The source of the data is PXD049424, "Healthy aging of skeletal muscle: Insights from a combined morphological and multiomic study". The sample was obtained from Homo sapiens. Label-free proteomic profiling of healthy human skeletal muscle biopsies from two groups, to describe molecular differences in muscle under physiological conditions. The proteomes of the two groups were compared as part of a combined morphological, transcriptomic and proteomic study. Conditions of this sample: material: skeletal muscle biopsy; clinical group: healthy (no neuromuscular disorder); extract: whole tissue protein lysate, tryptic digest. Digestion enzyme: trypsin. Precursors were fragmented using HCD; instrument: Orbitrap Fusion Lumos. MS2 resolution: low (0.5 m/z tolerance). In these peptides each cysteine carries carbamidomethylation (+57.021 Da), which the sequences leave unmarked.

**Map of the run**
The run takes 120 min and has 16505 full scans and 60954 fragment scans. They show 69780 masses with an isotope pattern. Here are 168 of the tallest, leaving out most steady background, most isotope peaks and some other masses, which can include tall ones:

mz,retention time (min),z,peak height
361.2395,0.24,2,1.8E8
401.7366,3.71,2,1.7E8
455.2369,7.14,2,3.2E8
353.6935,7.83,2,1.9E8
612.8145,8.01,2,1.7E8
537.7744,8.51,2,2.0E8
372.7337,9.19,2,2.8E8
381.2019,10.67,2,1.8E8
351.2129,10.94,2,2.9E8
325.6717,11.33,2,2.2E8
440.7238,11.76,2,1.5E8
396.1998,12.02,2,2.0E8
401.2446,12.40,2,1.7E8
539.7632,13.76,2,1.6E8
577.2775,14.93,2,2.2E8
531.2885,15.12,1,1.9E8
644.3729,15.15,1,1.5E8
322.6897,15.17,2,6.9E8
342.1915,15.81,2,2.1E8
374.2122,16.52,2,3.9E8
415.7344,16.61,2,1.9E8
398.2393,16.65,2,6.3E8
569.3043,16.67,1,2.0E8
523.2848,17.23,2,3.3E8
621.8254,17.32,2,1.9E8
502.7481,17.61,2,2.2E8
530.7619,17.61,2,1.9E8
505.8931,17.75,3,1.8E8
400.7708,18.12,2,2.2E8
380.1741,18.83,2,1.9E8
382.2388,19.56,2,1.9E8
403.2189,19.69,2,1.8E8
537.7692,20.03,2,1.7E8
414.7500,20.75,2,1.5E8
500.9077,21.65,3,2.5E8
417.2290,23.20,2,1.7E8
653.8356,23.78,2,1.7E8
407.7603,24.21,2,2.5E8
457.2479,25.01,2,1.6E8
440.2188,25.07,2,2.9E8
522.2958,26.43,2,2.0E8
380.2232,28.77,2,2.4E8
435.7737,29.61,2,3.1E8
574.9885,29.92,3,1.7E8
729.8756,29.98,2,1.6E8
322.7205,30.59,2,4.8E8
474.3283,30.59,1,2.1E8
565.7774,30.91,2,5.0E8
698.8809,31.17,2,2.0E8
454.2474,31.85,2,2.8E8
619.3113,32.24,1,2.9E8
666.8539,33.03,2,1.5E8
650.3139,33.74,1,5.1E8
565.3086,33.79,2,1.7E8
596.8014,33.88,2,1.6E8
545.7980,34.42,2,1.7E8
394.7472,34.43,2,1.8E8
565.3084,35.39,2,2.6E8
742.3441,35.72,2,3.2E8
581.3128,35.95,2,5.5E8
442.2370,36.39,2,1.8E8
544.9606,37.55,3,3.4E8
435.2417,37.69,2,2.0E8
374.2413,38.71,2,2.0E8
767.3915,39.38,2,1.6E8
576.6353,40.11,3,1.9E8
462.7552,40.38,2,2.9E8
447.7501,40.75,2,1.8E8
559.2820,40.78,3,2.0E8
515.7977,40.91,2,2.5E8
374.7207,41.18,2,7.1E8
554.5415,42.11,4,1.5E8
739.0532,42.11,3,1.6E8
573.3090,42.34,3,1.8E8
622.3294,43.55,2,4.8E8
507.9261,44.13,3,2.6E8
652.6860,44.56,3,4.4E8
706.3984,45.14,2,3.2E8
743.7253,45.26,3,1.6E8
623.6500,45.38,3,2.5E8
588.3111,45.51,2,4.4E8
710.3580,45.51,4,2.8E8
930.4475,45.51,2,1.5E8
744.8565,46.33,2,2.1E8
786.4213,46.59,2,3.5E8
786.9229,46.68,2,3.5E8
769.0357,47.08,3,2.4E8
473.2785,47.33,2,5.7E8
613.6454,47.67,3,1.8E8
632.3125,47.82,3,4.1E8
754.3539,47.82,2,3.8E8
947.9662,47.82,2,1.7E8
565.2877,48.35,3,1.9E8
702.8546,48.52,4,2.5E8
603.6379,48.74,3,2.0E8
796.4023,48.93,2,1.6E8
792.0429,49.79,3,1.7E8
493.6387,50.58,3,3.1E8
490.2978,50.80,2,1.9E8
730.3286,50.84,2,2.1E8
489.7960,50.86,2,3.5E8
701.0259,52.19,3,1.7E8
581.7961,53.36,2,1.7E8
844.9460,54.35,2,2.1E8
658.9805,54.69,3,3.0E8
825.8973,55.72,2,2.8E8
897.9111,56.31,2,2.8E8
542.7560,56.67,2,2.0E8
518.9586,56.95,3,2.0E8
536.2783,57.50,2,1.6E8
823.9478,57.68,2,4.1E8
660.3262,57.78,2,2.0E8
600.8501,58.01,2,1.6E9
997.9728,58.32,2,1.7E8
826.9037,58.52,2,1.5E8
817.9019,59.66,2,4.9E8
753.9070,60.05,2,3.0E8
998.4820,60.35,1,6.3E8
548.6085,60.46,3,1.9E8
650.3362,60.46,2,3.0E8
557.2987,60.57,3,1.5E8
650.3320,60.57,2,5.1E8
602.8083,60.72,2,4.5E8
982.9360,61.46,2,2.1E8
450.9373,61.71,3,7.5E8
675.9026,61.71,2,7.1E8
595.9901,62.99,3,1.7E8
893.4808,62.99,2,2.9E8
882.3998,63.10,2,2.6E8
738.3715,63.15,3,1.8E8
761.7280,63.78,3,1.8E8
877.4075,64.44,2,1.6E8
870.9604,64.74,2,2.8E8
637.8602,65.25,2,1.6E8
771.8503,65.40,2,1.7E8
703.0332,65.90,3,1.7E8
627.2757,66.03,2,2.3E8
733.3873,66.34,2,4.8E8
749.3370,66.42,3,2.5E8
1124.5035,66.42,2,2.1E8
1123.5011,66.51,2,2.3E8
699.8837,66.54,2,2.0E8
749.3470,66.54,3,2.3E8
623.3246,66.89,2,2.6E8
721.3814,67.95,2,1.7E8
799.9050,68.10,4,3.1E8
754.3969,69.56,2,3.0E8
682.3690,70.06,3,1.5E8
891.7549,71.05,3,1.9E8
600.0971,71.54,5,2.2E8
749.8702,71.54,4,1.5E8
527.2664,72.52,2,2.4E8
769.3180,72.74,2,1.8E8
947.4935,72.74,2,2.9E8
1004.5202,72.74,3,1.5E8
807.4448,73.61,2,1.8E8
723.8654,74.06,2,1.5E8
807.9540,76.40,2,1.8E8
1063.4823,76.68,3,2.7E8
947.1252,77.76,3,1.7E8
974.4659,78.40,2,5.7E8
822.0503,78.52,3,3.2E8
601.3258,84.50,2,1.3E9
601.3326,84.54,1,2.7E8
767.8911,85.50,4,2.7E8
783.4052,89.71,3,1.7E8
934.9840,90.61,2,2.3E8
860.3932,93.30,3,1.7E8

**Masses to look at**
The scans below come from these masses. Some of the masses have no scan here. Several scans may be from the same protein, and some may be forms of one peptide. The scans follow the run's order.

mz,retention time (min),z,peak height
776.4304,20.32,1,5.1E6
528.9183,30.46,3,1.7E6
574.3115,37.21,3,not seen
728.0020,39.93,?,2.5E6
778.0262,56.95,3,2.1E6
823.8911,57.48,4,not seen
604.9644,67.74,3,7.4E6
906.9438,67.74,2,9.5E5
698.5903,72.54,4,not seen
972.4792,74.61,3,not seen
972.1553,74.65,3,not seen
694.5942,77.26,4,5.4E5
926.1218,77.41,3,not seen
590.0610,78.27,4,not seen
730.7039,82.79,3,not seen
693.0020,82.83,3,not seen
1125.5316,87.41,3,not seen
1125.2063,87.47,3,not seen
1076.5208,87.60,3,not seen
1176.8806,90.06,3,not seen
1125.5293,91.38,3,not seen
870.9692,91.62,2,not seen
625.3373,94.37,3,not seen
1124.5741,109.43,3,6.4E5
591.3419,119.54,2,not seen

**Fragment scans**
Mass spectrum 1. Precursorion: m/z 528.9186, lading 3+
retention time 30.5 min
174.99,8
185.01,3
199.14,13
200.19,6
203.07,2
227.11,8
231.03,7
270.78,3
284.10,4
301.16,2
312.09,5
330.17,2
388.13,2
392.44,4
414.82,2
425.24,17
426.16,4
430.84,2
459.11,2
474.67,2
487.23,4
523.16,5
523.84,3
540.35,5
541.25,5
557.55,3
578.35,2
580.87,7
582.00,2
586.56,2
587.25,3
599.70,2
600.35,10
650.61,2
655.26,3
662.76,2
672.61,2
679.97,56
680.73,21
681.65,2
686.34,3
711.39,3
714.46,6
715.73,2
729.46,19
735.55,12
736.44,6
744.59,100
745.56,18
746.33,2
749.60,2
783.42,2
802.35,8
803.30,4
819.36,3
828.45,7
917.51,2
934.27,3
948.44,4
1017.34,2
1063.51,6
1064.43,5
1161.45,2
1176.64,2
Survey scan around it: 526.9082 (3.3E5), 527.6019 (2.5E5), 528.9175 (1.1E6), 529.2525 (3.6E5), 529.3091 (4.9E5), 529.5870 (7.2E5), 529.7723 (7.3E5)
Ions assigned: y1 +R 174.99 | y2 +H 312.09 | y3 +I 425.24 | y4 +D 540.35 | y4^2 270.78 | y5 +D 655.26 | y6 +F 802.35 | y7 +D 917.51 | y11^2 679.97 | y12^2 +E 744.59 | b2 +PE 227.11 | b3 +G 284.10 | b7 783.42 | b10^2 +FDD 580.87 | y12-18^2 735.55 | a2 199.14 | y3 M+1 426.16 | y6 M+1 803.30
Ranked matches:
1) PEGERVDFDDIHR 0.99
From: Troponin T, slow skeletal muscle (TNNT1, P13805)

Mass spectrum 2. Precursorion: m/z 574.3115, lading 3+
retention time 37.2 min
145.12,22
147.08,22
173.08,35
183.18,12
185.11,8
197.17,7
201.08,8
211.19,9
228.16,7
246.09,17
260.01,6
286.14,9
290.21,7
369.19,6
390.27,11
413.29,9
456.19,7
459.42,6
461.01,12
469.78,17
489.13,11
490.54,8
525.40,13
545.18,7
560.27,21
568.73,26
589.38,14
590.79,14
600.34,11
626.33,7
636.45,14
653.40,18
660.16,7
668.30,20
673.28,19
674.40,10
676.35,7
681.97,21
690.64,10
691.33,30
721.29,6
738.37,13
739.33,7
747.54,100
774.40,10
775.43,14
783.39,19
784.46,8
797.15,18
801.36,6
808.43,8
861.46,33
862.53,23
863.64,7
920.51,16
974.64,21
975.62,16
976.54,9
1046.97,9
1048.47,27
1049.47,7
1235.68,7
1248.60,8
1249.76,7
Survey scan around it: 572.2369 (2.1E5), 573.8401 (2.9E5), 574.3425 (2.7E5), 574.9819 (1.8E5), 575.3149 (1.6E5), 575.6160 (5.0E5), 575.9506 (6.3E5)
Ions assigned: y1 +K 147.08 | y2 +V 246.09 | y5^2 +GYL 290.21 | y6 +G 636.45 | y7 +F 783.39 | y8 +H 920.51 | y10 +GA 1048.47 | y11^2 +M 590.79 | y13^2 +SN 691.33 | y14^2 +L 747.54 | y15^2 +V 797.15 | b6 673.28 | b8 +GA 801.36 | b9^2 +H 469.78 | b12^2 +FGG 600.34 | b2-17 211.19 | b13^2 or y13-18^2 681.97 | b14^2 or y14-18^2 738.37 | b6 M+1 674.40 | y7 M+1 784.46 | y10 M+1 1049.47
Ranked matches:
1) KVLSNMGAHFGGYLVK 0.99
From: Troponin T, slow skeletal muscle (TNNT1, P13805)

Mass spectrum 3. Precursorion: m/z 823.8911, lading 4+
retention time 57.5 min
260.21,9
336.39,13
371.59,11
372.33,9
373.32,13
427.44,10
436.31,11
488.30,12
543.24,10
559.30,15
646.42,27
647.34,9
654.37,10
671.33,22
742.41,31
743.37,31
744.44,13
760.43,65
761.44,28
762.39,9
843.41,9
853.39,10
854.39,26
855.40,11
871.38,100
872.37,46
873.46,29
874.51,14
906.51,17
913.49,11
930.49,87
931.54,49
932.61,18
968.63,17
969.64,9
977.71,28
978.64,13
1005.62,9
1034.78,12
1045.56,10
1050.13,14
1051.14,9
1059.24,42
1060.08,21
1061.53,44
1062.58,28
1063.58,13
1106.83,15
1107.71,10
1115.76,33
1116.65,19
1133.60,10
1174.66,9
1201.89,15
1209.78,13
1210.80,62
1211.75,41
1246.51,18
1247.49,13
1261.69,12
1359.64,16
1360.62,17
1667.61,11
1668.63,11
Ions assigned: y2 +LK 260.21 | y3 +L 373.32 | y4 +D 488.30 | y5 +A 559.30 | y6 +S 646.42 | y7 +N 760.43 | y8 +L 873.46 | y9 +G 930.49 | y10 +M 1061.53 | y11 +L 1174.66 | y21^2 1106.83 | b4 543.24 | b5 +Q 671.33 | b5^2 336.39 | b6^2 +A 371.59 | b7 +E 871.38 | b7^2 436.31 | b22^2 1210.80 | y9-17 913.49 | b5-17 654.37 | b7-18 853.39 | b7-17 854.39 | a7 843.41 | b6 or b13^2 742.41 | y6 M+1 647.34 | y7 M+1 761.44 | b7-17 M+1 855.40 | b7 M+1 872.37 | y8 M+1 874.51 | y9 M+1 931.54 | y10 M+1 1062.58
Ranked matches:
1) QREEQAEP[Oxidation]D[Dehydrated]GTEDADKSAYLMGLNSADLLK 0.90
From: Myosin-6 (MYH6, P13533)

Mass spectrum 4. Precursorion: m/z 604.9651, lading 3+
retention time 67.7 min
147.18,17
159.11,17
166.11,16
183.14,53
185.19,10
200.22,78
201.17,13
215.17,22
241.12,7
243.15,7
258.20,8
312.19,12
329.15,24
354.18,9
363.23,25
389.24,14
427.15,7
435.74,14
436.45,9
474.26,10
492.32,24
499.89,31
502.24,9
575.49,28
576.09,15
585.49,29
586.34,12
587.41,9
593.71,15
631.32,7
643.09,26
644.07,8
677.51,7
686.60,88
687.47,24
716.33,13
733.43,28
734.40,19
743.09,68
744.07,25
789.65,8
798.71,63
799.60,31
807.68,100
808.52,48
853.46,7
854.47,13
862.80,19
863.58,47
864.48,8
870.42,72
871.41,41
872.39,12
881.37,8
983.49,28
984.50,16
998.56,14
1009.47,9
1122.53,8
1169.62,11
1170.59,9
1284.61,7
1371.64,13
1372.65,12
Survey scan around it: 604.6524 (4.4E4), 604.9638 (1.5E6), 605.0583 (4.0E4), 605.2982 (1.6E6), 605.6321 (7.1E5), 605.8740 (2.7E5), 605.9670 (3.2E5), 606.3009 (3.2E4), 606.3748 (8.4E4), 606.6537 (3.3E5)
Ions assigned: y1 +K 147.18 | y3 +SE 363.23 | y6 +QLE 733.43 | y7 +H 870.42 | y7^2 435.74 | y8 +I 983.49 | y9 +W 1169.62 | y9^2 585.49 | y10 +D 1284.61 | y10^2 643.09 | y11 +S 1371.64 | y11^2 686.60 | y12^2 +L 743.09 | y13^2 +E 807.68 | b2 +AQ 200.22 | b3 +E 329.15 | y2-18 258.20 | y4-18 474.26 | y6-17 716.33 | y7-17 853.46 | y11-18^2 677.51 | b2-17 183.14 | b3-17 312.19 | y4 or y8^2 492.32 | Imm-W 159.11 | y8 M+1 984.50 | y9 M+1 1170.59 | y11 M+1 1372.65
Ranked matches:
1) AQELSDWIHQLESEK 0.99
From: Troponin T, slow skeletal muscle (TNNT1, P13805)

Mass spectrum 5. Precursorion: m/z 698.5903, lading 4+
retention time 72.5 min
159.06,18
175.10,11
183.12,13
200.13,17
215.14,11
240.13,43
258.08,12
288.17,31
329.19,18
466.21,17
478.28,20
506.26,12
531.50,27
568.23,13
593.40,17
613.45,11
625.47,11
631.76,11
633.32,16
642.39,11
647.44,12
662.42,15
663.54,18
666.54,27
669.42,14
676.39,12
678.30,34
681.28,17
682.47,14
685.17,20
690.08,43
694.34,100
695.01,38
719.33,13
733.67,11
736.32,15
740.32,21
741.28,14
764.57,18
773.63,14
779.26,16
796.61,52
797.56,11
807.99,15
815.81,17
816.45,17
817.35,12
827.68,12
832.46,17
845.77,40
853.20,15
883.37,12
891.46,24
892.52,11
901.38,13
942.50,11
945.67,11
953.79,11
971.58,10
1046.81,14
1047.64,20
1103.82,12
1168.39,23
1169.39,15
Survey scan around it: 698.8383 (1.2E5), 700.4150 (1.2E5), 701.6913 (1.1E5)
Ions assigned: y3^2 +M[Oxidation]AK 183.12 | y4 +L 478.28 | y5 +D 593.40 | y6 +F 740.32 | y13^2 796.61 | y13^3 531.50 | y14^2 +I 853.20 | y18^2 1103.82 | y18^3 736.32 | y19^2 +E 1168.39 | y19^3 779.26 | b2 +EK 258.08 | b3 +A 329.19 | b8 901.38 | y2-18 200.13 | b5-18 568.23 | b6-18 681.28 | b8-18 883.37 | b2-18 or y4^2 240.13 | b11^2 or y16^3 669.42 | b12^2 or b18^3 733.67 | y21^3 or b14-18^2 845.77 | prec-18^4 694.34 | Imm-W 159.06
Ranked matches:
1) EKAQELSDWIHQLESEKFDLM[Oxidation]AK 0.90
From: Troponin T, slow skeletal muscle (TNNT1, P13805)

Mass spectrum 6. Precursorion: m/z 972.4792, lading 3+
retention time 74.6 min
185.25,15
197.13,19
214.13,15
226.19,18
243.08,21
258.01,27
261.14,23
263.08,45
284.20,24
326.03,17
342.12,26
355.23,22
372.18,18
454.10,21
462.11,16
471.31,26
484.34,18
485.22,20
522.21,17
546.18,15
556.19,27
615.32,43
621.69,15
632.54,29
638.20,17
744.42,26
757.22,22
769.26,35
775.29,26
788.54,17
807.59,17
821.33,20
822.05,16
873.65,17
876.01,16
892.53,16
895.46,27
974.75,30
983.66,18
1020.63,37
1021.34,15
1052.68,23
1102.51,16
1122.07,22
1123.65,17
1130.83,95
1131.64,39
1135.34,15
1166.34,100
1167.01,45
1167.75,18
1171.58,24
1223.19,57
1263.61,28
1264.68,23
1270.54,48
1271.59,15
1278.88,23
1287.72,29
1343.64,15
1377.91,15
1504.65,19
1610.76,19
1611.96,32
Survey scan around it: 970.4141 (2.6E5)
Ions assigned: none
Ranked matches: no confident match

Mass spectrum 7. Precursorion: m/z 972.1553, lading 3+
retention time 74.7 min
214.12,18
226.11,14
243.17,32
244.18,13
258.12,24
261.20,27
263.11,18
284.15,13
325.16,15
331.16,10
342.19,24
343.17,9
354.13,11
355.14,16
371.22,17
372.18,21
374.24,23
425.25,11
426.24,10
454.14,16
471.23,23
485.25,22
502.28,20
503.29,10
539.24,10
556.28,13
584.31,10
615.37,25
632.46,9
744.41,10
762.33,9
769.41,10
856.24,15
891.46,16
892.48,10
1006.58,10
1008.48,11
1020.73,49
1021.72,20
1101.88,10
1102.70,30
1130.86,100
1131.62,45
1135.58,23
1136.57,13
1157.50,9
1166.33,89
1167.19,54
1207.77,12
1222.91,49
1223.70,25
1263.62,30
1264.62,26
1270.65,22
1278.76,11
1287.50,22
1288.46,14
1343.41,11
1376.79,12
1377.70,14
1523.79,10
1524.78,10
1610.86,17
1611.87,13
Ions assigned: y2 +NK 261.20 | y3 +L 374.24 | y4 +Q 502.28 | y5 +L 615.37 | y6 +E 744.41 | y7 +F 891.46 | y8 +D 1006.58 | y9 +E 1135.58 | y10 +K 1263.62 | y10^2 632.46 | y11 +I 1376.79 | y12 +F 1523.79 | y13 +S 1610.86 | y18^2 1020.73 | y20^2 +GY 1130.86 | y21^2 +A 1166.33 | y22^2 +L 1222.91 | b2 +VN 214.12 | b3 +Q 342.19 | b4 +E 471.23 | b5 +L 584.31 | y2-18 243.17 | y4-17 485.25 | b3-17 325.16 | a5 556.28 | y23^2 or b13-17 1287.50 | y7 M+1 892.48 | y9 M+1 1136.57 | y10 M+1 1264.62 | y12 M+1 1524.78 | y13 M+1 1611.87
Ranked matches:
1) VNQELAGYTGGDVSFIKEDFELQLNK 0.99
From: Sorting and assembly machinery component 50 homolog (SAMM50, Q9Y512)

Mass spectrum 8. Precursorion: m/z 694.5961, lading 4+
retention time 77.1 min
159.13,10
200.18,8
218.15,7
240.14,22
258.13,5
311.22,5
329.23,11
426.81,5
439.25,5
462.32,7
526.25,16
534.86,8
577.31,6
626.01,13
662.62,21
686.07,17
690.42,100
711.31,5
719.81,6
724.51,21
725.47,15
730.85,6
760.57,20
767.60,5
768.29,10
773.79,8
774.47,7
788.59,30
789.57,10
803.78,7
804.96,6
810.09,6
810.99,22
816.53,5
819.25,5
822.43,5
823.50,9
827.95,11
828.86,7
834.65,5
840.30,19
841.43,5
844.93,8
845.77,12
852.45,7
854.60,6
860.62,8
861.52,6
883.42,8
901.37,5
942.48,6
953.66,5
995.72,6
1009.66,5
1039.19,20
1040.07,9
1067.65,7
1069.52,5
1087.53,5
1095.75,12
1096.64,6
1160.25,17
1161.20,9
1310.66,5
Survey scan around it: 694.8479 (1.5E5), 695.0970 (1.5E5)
Relative to scan 5, this peptide measures about 15.98 Da lighter. Shared peaks include scan 5's b2, b3 and b8. Shifted by that mass, divided by the ion's charge: that scan's y4 to 462.32, y5 to 577.31, y13^2 to 788.59, y13^3 to 526.25, y14^2 to 844.93.
Ions assigned: y2 +AK 218.15 | y4 +LM 462.32 | y5 +D 577.31 | y7 +KF 852.45 | y7^2 426.81 | y9^2 +SE 534.86 | y11 +LE 1310.66 | y12^2 +Q 719.81 | y13^2 +H 788.59 | y13^3 526.25 | y14^2 +I 844.93 | y15^3 +W 626.01 | y16^2 +D 995.72 | y17^2 +S 1039.19 | y18^2 +L 1095.75 | y19^2 +E 1160.25 | y21^3 +AQ 840.30 | b2 +EK 258.13 | b3 +A 329.23 | b8 901.37 | b9 +W 1087.53 | b14^2 854.60 | y2-18 200.18 | b2-18 240.14 | b3-18 311.22 | b4-18 439.25 | b8-18 883.42 | b9-18 1069.52 | y6 or b12-18^2 724.51 | b14-18^2 or b14-17^2 845.77 | prec-18^4 690.42 | Imm-W 159.13
Ranked matches:
1) EKAQELSDWIHQLESEKFDLMAK 0.99
From: Troponin T, slow skeletal muscle (TNNT1, P13805)

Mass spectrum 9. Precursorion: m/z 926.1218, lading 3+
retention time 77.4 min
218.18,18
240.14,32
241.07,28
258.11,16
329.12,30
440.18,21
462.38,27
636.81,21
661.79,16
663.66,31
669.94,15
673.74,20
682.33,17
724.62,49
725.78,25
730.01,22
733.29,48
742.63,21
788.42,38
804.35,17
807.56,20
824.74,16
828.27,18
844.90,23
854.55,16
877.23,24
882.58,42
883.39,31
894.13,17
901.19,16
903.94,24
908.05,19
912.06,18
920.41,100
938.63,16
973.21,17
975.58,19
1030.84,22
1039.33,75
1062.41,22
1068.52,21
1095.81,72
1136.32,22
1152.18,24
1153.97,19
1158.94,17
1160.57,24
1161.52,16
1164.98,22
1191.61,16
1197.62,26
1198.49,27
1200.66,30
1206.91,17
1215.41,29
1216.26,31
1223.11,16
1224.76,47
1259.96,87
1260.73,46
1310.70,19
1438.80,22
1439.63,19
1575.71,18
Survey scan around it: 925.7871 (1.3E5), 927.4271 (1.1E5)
Ions assigned: y2 +AK 218.18 | y4 +LM 462.38 | y6 +FD 724.62 | y9 +SEK 1068.52 | y10 +E 1197.62 | y11 +L 1310.70 | y12 +Q 1438.80 | y13 +H 1575.71 | y13^2 788.42 | y14^2 +I 844.90 | y17^2 +SDW 1039.33 | y18^2 +L 1095.81 | y19^2 +E 1160.57 | y21^2 +AQ 1259.96 | b2 +EK 258.11 | b3 +A 329.12 | b10 1200.66 | b12^2 +HQ 733.29 | b14^2 +LE 854.55 | b2-18 240.14 | b4-17 440.18 | b6-17 682.33 | y6 M+1 725.78 | y12 M+1 1439.63
Ranked matches:
1) EKAQELSDWIHQLESEKFDLMAK isolated at M+1 0.50
2) EKAQELSDWIHQ[Deamidated]LESEKFDLMAK 0.15
3) EKAQ[Deamidated]ELSDWIHQLESEKFDLMAK 0.10
From: Troponin T, slow skeletal muscle (TNNT1, P13805), if the peptide is right

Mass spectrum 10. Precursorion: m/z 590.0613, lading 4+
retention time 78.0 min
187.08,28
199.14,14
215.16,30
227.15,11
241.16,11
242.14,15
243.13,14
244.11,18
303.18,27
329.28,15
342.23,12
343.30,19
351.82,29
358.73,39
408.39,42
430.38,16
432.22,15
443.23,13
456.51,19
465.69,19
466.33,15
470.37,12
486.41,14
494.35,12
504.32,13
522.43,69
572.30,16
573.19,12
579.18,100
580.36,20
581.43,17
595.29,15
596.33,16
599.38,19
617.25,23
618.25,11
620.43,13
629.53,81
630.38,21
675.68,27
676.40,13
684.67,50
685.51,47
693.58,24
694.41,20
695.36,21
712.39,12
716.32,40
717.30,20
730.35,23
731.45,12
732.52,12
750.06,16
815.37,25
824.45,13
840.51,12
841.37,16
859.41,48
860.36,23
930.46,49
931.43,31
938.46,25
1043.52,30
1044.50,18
Ions assigned: y2 +QR 303.18 | y3 +E 432.22 | y4 +F 579.18 | y5 +H 716.32 | y5^2 358.73 | y6 +V 815.37 | y6^2 408.39 | y7 +D 930.46 | y7^2 465.69 | y8 +I 1043.52 | y8^2 522.43 | y10^2 +TL 629.53 | y11^2 +Q 693.58 | y12^2 +L 750.06 | b4 504.32 | b5 +L 617.25 | b6 +L 730.35 | b7 +E 859.41 | b7^2 430.38 | b6-18 712.39 | b7-18 841.37 | y4 M+1 580.36 | b5 M+1 618.25 | y5 M+1 717.30 | b6 M+1 731.45 | b7 M+1 860.36 | y7 M+1 931.43 | y8 M+1 1044.50
Ranked matches:
1) MEKDLLELQTLIDVHFEQR 0.99
From: Troponin T, slow skeletal muscle (TNNT1, P13805)

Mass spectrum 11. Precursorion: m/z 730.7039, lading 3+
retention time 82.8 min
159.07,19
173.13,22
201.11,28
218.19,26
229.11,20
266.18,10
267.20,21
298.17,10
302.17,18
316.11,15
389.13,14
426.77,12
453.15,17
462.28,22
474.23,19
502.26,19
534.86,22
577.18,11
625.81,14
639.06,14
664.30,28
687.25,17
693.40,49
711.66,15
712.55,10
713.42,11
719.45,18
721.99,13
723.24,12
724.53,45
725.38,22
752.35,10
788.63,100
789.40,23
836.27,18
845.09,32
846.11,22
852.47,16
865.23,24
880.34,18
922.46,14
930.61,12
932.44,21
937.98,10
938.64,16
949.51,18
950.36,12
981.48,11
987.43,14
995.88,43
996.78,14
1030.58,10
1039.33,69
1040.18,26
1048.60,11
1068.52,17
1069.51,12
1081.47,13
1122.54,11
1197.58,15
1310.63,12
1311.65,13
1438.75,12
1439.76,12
Compared with scan 8, this peptide measures about 585.27 Da lighter. Recurring here: that scan's y7^2, y9^2, y11, y13^2, y14^2, y15^3, y16^2 and y17^2. Shifted by that mass: that scan's b8 to 316.11 (b3 here), b9 to 502.26 (b4 here).
Ions assigned: y2 +AK 218.19 | y4 +LM 462.28 | y6 +FD 724.53 | y7 +K 852.47 | y7^2 426.77 | y8 +E 981.48 | y9 +S 1068.52 | y9^2 534.86 | y10 +E 1197.58 | y11 +L 1310.63 | y12 +Q 1438.75 | y13^2 +H 788.63 | y14^2 +I 845.09 | y15^2 +W 937.98 | y15^3 625.81 | y16^2 +D 995.88 | y16^3 664.30 | y17^2 +S 1039.33 | y17^3 693.40 | b2 +LS 201.11 | b3 +D 316.11 | b4 +W 502.26 | b6 +IH 752.35 | b7 +Q 880.34 | b9 +LE 1122.54 | b14^2 865.23 | b3-18 298.17 | a2 173.13 | y5 or b14^3 577.18 | Imm-W 159.07 | y6 M+1 725.38 | y9 M+1 1069.51 | y12 M+1 1439.76
Ranked matches:
1) LSDWIHQLESEKFDLMAK 0.99
From: Troponin T, slow skeletal muscle (TNNT1, P13805)

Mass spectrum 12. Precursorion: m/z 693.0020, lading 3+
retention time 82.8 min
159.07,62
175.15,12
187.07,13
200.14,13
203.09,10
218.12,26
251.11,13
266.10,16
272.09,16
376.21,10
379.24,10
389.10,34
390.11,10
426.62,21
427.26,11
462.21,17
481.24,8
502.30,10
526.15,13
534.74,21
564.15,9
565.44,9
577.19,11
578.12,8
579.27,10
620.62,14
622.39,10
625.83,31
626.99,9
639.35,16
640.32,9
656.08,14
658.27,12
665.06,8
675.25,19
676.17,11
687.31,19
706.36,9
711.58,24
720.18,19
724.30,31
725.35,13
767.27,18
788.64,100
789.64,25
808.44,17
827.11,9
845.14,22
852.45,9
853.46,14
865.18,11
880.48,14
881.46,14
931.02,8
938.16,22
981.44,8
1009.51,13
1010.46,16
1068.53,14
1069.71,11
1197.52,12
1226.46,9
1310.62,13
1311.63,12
Compared with scan 11, the neutral mass is about 113.11 Da lighter. Recurring here: that scan's y9, y9^2, y10, y11, y13^2, y14^2, y15^2 and y15^3. Moved by the same mass: that scan's b3 to 203.09 (b2 here), b4 to 389.10 (b3 here), b6 to 639.35 (b5 here), b7 to 767.27 (b6 here), b9 to 1009.51 (b8 here).
Ions assigned: y2 +AK 218.12 | y4 +LM 462.21 | y5 +D 577.19 | y6 +F 724.30 | y7 +K 852.45 | y8 +E 981.44 | y9 +S 1068.53 | y9^2 534.74 | y10 +E 1197.52 | y11 +L 1310.62 | y11^2 656.08 | y13^2 +HQ 788.64 | y14^2 +I 845.14 | y15^2 +W 938.16 | y15^3 625.83 | b2 +SD 203.09 | b3 +W 389.10 | b4 +I 502.30 | b5 +H 639.35 | b6 +Q 767.27 | b7 +L 880.48 | b8 +E 1009.51 | b13^2 808.44 | b14^2 +L 865.18 | y2-18 200.14 | y3^2 or a2 175.15 | Imm-W 159.07 | b3 M+1 390.11 | b5 M+1 640.32 | y6 M+1 725.35 | y9 M+1 1069.71 | y11 M+1 1311.63
Ranked matches:
1) SDWIHQLESEKFDLMAK 0.90
From: Troponin T, slow skeletal muscle (TNNT1, P13805)

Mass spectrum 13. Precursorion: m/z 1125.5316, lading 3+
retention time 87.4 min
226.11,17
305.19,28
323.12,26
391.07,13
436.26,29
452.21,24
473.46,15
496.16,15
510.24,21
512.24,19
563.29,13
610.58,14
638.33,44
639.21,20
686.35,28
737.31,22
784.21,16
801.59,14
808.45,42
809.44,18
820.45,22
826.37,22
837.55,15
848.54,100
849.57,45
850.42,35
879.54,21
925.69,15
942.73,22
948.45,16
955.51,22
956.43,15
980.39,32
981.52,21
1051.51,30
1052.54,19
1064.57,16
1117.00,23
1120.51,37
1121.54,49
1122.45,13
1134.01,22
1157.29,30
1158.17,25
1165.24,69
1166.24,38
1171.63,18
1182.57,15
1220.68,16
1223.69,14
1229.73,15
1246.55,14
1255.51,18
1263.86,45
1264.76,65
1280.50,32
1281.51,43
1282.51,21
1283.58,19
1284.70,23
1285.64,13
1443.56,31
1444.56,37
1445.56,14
Ions assigned: y3 +SAK 305.19 | y4 +F 452.21 | y6 +SF 686.35 | y8 +FD 948.45 | y10 +GD 1120.51 | y11 +C 1280.50 | y12 +Y 1443.56 | y21^2 1263.86 | b2 +KP 226.11 | b6 638.33 | b8 +PL 848.54 | b9^2 +P 473.46 | b15^2 837.55 | a8 820.45 | b6 M+1 639.21 | b8 M+1 849.57
Ranked matches:
1) KPQNGIPLPPQIFNEEQYCGDFDSFFSAK isolated at M+1 0.50
2) KPQNGIPLPPQ[Deamidated]IFNEEQYCGDFDSFFSAK 0.15
3) KPQN[Deamidated]GIPLPPQIFNEEQYCGDFDSFFSAK 0.15
From: SH3 domain-binding glutamic acid-rich protein (SH3BGR, P55822), if the peptide is right

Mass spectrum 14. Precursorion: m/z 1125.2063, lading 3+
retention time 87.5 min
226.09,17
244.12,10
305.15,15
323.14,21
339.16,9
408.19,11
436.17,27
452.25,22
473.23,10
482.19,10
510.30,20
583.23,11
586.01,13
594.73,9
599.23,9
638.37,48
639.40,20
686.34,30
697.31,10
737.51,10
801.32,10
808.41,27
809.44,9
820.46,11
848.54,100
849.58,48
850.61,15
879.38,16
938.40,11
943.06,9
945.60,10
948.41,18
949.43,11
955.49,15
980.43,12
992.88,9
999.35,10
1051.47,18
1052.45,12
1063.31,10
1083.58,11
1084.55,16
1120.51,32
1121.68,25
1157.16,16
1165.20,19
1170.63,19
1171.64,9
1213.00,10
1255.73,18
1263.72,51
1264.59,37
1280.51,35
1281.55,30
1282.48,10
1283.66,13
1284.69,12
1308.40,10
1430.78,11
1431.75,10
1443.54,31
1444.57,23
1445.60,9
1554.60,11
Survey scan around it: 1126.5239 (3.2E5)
Ions assigned: y3 +SAK 305.15 | y4 +F 452.25 | y5 +F 599.23 | y6 +S 686.34 | y7 +D 801.32 | y8 +F 948.41 | y10 +GD 1120.51 | y11 +C 1280.51 | y12 +Y 1443.54 | y21^2 1263.72 | b2 +KP 226.09 | b6 638.37 | b8 +PL 848.54 | b9 +P 945.60 | b9^2 473.23 | b11 +PQ 1170.63 | b11^2 586.01 | b12 +I 1283.66 | b13 +F 1430.78 | y13-17 1554.60 | a8 820.46 | a12 1255.73 | b6 M+1 639.40 | b8 M+1 849.58 | y8 M+1 949.43 | y10 M+1 1121.68 | b11 M+1 1171.64 | y11 M+1 1281.55 | b12 M+1 1284.69 | b13 M+1 1431.75 | y12 M+1 1444.57
Ranked matches:
1) KPQNGIPLPPQIFNEEQYCGDFDSFFSAK 0.90
From: SH3 domain-binding glutamic acid-rich protein (SH3BGR, P55822)

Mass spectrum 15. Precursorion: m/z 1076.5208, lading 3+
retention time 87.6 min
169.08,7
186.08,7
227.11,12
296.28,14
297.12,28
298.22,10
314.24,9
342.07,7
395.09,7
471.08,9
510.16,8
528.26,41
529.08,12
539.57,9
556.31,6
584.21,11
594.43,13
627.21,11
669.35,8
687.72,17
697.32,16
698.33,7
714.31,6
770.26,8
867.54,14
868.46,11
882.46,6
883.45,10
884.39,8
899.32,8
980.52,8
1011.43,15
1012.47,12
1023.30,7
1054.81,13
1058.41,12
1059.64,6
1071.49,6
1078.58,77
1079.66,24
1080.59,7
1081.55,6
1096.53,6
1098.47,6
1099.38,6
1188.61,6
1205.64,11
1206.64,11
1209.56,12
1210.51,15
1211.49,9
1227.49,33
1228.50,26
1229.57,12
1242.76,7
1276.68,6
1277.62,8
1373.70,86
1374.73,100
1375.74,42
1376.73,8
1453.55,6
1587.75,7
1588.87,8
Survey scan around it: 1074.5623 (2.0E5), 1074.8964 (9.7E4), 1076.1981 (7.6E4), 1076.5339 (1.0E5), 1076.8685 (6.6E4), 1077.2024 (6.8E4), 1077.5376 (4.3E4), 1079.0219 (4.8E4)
Ions assigned: y7 867.54 | y8 +I 980.52 | y9^2 +P 539.57 | y10 +Q[Deamidated] 1206.64 | y11 +A 1277.62 | y12 +P 1374.73 | y14 +DV 1588.87 | b5 584.21 | b6 +I 697.32 | b7 +W 883.45 | b8 +Q 1011.43 | b9 +S 1098.47 | b10 +E 1227.49 | b12 +PE 1453.55 | y10-18 1188.61 | b10-18 1209.56 | b10-17 1210.51 | a5 556.31 | a6 669.35 | b6 M+1 698.33 | b8 M+1 1012.47 | b10-17 M+1 1211.49 | b10 M+1 1228.50 | y12 M+1 1375.74
Ranked matches:
1) IPEDEIWQSEPESVDVPAQ[Deamidated]PITTTFLER 0.25
2) IPEDEIWQSEPESVDVPAQPITTTFLER isolated at M+1 0.10
3) IPEDEIWQSEPESVDVPAQPITTTFLER[Deamidated] 0.10
From: Amine oxidase [flavin-containing] B (MAOB, P27338), if the peptide is right

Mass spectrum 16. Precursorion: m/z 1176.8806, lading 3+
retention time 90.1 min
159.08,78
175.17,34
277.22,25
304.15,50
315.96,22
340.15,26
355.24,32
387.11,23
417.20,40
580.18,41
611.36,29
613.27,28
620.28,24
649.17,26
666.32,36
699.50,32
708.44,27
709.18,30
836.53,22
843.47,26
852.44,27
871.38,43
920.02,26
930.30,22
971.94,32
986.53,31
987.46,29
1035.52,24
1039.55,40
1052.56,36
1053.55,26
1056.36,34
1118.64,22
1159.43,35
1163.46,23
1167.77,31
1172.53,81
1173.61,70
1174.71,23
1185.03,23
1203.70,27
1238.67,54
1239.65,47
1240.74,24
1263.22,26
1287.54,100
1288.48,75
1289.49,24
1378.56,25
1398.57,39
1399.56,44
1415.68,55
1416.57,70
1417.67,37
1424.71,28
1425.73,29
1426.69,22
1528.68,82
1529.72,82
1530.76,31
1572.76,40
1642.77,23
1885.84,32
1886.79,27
Ions assigned: y1 +R 175.17 | y2 +E 304.15 | y3 +I 417.20 | y4 +Y 580.18 | y5 +Q 708.44 | y6 +Y 871.38 | y7 +D 986.53 | y9 +GE 1172.53 | y10 +D 1287.54 | y11 +Q[Deamidated] 1416.57 | y13 +IL 1642.77 | b4 387.11 | b7^2 +PKP 355.24 | b10 +EIT 1052.56 | b11 +W 1238.67 | b11^2 620.28 | b12 +W 1424.71 | y11-18 1398.57 | y11-17 1399.56 | b10-17 1035.52 | b22-18^2 1263.22 | Imm-W 159.08 | b10 M+1 1053.55 | y9 M+1 1173.61 | b11 M+1 1239.65 | y10 M+1 1288.48 | y11 M+1 1417.67 | b12 M+1 1425.73
Ranked matches:
1) VTGEPKPEITWWFEGEILQ[Deamidated]DGEDYQYIER 0.45
2) VTGEPKPEITWWFEGEILQDGEDYQYIER isolated at M+1 0.05
Deamidation and a 13C precursor both add about 1 Da.
From: Nexilin (NEXN, Q0ZGT2), if the peptide is right

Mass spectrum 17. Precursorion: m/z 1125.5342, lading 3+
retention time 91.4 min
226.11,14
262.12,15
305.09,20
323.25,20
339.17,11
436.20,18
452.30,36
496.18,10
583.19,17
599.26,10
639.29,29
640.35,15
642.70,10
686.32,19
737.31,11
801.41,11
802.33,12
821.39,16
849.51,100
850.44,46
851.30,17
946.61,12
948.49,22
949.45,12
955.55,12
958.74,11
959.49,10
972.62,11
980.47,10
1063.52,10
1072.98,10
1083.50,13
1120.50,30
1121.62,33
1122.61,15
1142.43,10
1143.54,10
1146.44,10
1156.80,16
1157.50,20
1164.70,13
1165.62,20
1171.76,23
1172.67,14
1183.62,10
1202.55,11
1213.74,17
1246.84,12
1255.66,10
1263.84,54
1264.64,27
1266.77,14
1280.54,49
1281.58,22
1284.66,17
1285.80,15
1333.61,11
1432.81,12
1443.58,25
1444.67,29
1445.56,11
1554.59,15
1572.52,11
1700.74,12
Against scan 14, this peptide measures about 0.98 Da heavier. The peaks in common include that scan's y5, y6, y7, y8, y10, y11, y12 and y21^2.
Ions assigned: y3 +SAK 305.09 | y4 +F 452.30 | y5 +F 599.26 | y6 +S 686.32 | y7 +D 801.41 | y8 +F 948.49 | y9 +D 1063.52 | y10 +G 1120.50 | y11 +C 1280.54 | y12 +Y 1443.58 | y14 +EQ 1700.74 | y16^2 +NE 972.62 | y21^2 1263.84 | b2 +KP 226.11 | b6 639.29 | b8 +PL 849.51 | b9 +P 946.61 | b11 +PQ 1171.76 | b12 +I 1284.66 | b20^2 1156.80 | y13-17 1554.59 | y19-18^2 1157.50 | y25-18^2 1444.67 | b12-18 1266.77 | b6 M+1 640.35 | b8 M+1 850.44 | y8 M+1 949.45 | b11 M+1 1172.67 | y11 M+1 1281.58 | b12 M+1 1285.80
Ranked matches:
1) KPQN[Deamidated]GIPLPPQIFNEEQYCGDFDSFFSAK 0.80
2) KPQ[Deamidated]NGIPLPPQIFNEEQYCGDFDSFFSAK 0.15
Localization is not certain.
From: SH3 domain-binding glutamic acid-rich protein (SH3BGR, P55822)

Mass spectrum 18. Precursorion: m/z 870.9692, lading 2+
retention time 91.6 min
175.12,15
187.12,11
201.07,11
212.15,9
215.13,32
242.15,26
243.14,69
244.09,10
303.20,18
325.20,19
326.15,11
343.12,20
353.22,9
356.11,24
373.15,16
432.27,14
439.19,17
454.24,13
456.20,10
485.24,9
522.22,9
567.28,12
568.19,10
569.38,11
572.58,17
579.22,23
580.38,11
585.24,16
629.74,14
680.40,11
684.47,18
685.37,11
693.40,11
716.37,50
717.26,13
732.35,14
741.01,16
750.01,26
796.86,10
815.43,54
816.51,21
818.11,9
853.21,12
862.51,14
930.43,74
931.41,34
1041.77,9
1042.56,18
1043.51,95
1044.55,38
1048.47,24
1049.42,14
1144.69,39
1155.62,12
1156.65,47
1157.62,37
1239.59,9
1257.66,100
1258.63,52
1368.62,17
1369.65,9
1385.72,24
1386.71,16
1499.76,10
Relative to scan 10, this peptide measures about 616.29 Da lighter. Recurring here: scan 10's y4, y5, y6, y7, y8, y8^2, y11^2 and y12^2. Shifted by that mass: scan 10's b7 to 243.14 (b2 here).
Ions assigned: y1 +R 175.12 | y2 +Q 303.20 | y3 +E 432.27 | y4 +F 579.22 | y5 +H 716.37 | y6 +V 815.43 | y7 +D 930.43 | y8 +I 1043.51 | y8^2 522.22 | y9 +L 1156.65 | y10 +T 1257.66 | y11 +Q 1385.72 | y11^2 693.40 | y12^2 +L 750.01 | b2 +LE 243.14 | b3 +L 356.11 | b5 +QT 585.24 | y11-18^2 684.47 | y12-18^2 741.01 | b5-18 567.28 | b6-18 680.40 | b10-18 1144.69 | a2 215.13 | a4 456.20 | y4 M+1 580.38 | y5 M+1 717.26 | y6 M+1 816.51 | y7 M+1 931.41 | y8 M+1 1044.55 | y9 M+1 1157.62 | y10 M+1 1258.63 | y11 M+1 1386.71
Ranked matches:
1) LELQTLIDVHFEQR 0.99
From: Troponin T, slow skeletal muscle (TNNT1, P13805)

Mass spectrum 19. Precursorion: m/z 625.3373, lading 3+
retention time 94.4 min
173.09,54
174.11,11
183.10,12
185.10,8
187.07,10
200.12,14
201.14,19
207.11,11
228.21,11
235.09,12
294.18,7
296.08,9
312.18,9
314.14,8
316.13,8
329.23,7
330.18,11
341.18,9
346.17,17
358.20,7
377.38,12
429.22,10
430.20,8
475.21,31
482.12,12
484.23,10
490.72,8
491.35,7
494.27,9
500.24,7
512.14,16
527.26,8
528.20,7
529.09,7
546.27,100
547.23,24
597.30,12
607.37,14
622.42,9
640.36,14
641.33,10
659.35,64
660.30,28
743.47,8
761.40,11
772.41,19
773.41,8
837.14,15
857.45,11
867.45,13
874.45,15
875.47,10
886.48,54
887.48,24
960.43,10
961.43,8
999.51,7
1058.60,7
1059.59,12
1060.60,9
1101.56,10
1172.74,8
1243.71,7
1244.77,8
Ions assigned: y3 +NGR 346.17 | y4 +E 475.21 | y6 +LA 659.35 | y6^2 330.18 | y7 +L 772.41 | y8 +N 886.48 | y9 +I 999.51 | y9^2 500.24 | b2 +FS 235.09 | b7 761.40 | b8 +L 874.45 | b9^2 +I 494.27 | b10 +N 1101.56 | y3-17 329.23 | y9-18^2 491.35 | b3-18 314.14 | b8-17 857.45 | a2 207.11 | y5 or b5 546.27 | y6 M+1 660.30 | y7 M+1 773.41 | b8 M+1 875.47 | y8 M+1 887.48
Ranked matches:
1) FSPLTTNLINLLAENGR isolated at M+1 0.80
2) FSPLTTNLIN[Deamidated]LLAENGR 0.05
From: ATP synthase peripheral stalk subunit OSCP, mitochondrial (ATP5PO, P48047)

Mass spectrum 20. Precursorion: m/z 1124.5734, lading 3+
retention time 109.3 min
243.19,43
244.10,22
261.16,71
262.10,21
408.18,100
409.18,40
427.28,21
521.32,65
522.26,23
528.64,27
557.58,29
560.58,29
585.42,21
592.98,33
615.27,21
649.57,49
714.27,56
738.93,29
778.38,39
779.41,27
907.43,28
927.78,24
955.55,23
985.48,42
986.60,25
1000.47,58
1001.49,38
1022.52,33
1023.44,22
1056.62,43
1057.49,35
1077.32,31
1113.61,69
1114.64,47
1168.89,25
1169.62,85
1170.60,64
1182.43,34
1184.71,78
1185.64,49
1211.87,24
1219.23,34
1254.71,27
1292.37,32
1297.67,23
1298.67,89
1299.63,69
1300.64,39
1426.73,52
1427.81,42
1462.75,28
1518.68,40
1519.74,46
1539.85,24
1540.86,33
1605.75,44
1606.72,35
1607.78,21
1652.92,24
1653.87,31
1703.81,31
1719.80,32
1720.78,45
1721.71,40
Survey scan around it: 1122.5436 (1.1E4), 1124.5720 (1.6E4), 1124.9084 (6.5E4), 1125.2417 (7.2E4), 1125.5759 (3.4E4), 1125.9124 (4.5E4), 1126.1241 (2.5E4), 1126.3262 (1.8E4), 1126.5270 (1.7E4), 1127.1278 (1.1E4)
Ions assigned: y2 +NK 261.16 | y3 +F 408.18 | y4 +I 521.32 | y7 +GSI 778.38 | y8 +E 907.43 | y9 +D 1022.52 | y10 +F 1169.62 | y10^2 585.42 | y11 +E 1298.67 | y13 +GY 1518.68 | y14 +S 1605.75 | y15 +N 1719.80 | b10 1000.47 | b11 +I 1113.61 | b11^2 557.58 | b12 +A 1184.71 | b12^2 592.98 | b13^2 +L 649.57 | b14 +E 1426.73 | b15 +L 1539.85 | b16 +L 1652.92 | b18^2 +NS 927.78 | y2-18 243.19 | b13 or b24^2 1297.67 | y4 M+1 522.26 | b10 M+1 1001.49 | y9 M+1 1023.44 | b11 M+1 1114.64 | y10 M+1 1170.60 | b12 M+1 1185.64 | y11 M+1 1299.63 | b14 M+1 1427.81 | y13 M+1 1519.74 | y14 M+1 1606.72
Ranked matches:
1) KPPTFGDASVIALELLNSGYEFDEGSIIFNK 0.99
From: ATP synthase F(1) complex subunit gamma, mitochondrial (ATP5F1C, P36542)

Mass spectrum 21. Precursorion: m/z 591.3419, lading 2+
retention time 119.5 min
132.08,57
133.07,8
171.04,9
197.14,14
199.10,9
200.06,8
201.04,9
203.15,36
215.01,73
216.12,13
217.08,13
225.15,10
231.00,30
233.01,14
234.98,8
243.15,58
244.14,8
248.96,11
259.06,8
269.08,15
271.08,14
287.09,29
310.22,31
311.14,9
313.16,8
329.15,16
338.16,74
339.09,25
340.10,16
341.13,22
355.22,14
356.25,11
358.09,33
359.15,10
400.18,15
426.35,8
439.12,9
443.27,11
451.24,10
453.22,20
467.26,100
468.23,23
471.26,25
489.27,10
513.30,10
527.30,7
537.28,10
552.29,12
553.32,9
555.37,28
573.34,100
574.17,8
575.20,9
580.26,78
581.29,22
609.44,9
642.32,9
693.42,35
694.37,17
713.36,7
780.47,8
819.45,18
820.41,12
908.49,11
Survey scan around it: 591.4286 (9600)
Ions assigned: y1 +L 132.08 | y2 +A 203.15 | y6 471.26 | b2 +EL 243.15 | b7 780.47 | b9 +GA 908.49 | y6-18 453.22 | b2-18 225.15 | b3-18 338.16 | b4-18 467.26 | b5-18 580.26 | b6-18 693.42 | b8-18 819.45 | a2 215.01 | b4-18 M+1 468.23 | b5-18 M+1 581.29 | b6-18 M+1 694.37 | b8-18 M+1 820.41
Ranked matches:
1) ELIEIIS[Dehydrated]GAAAL 0.75
2) ELIE[Dehydrated]IISGAAAL 0.10
Localization is not certain.
From: ATP synthase F(1) complex subunit gamma, mitochondrial (ATP5F1C, P36542)

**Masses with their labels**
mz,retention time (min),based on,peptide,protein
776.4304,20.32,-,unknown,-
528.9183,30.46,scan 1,PEGERVDFDDIHR,TNNT1
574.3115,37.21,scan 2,KVLSNMGAHFGGYLVK,TNNT1
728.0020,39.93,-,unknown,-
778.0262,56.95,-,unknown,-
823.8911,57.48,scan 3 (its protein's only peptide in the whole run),QREEQAEP[Oxidation]D[Dehydrated]GTEDADKSAYLMGLNSADLLK,MYH6 (rests on one peptide)
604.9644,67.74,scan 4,AQELSDWIHQLESEK,TNNT1
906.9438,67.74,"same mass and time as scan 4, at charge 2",AQELSDWIHQLESEK,TNNT1
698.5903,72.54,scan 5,EKAQELSDWIHQLESEKFDLM[Oxidation]AK,TNNT1
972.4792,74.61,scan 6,unknown,-
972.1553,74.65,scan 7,VNQELAGYTGGDVSFIKEDFELQLNK,SAMM50
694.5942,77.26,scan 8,EKAQELSDWIHQLESEKFDLMAK,TNNT1
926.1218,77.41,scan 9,EKAQELSDWIHQLESEKFDLMAK isolated at M+1 (uncertain),"TNNT1, if the peptide is right"
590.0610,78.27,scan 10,MEKDLLELQTLIDVHFEQR,TNNT1
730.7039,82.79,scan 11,LSDWIHQLESEKFDLMAK,TNNT1
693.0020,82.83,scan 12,SDWIHQLESEKFDLMAK,TNNT1
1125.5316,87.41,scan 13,KPQNGIPLPPQIFNEEQYCGDFDSFFSAK isolated at M+1 (uncertain),"SH3BGR, if the peptide is right"
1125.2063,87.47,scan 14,KPQNGIPLPPQIFNEEQYCGDFDSFFSAK,SH3BGR
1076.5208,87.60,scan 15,IPEDEIWQSEPESVDVPAQ[Deamidated]PITTTFLER (only a guess),"MAOB, if the peptide is right"
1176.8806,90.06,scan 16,VTGEPKPEITWWFEGEILQ[Deamidated]DGEDYQYIER (only a guess),"NEXN, if the peptide is right"
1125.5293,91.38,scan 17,KPQN[Deamidated]GIPLPPQIFNEEQYCGDFDSFFSAK (site uncertain),SH3BGR
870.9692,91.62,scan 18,LELQTLIDVHFEQR,TNNT1
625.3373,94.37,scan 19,FSPLTTNLINLLAENGR isolated at M+1 (modification uncertain),ATP5PO
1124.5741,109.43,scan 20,KPPTFGDASVIALELLNSGYEFDEGSIIFNK,ATP5F1C
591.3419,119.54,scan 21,ELIEIIS[Dehydrated]GAAAL (site uncertain),ATP5F1C

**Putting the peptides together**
- Scans 1, 2, 4, 5, 8, 10, 11, 12 and 18: 8 peptides of Troponin T, slow skeletal muscle (TNNT1, P13805). These scans cover residues 56-68, 71-89, 152-167 and 221-243 of its 278 residues. Scan 9 may belong here too.
- Scans 20 and 21: 2 peptides of ATP synthase F(1) complex subunit gamma, mitochondrial (ATP5F1C, P36542). These scans cover residues 159-189 and 286-297 of its 298 residues.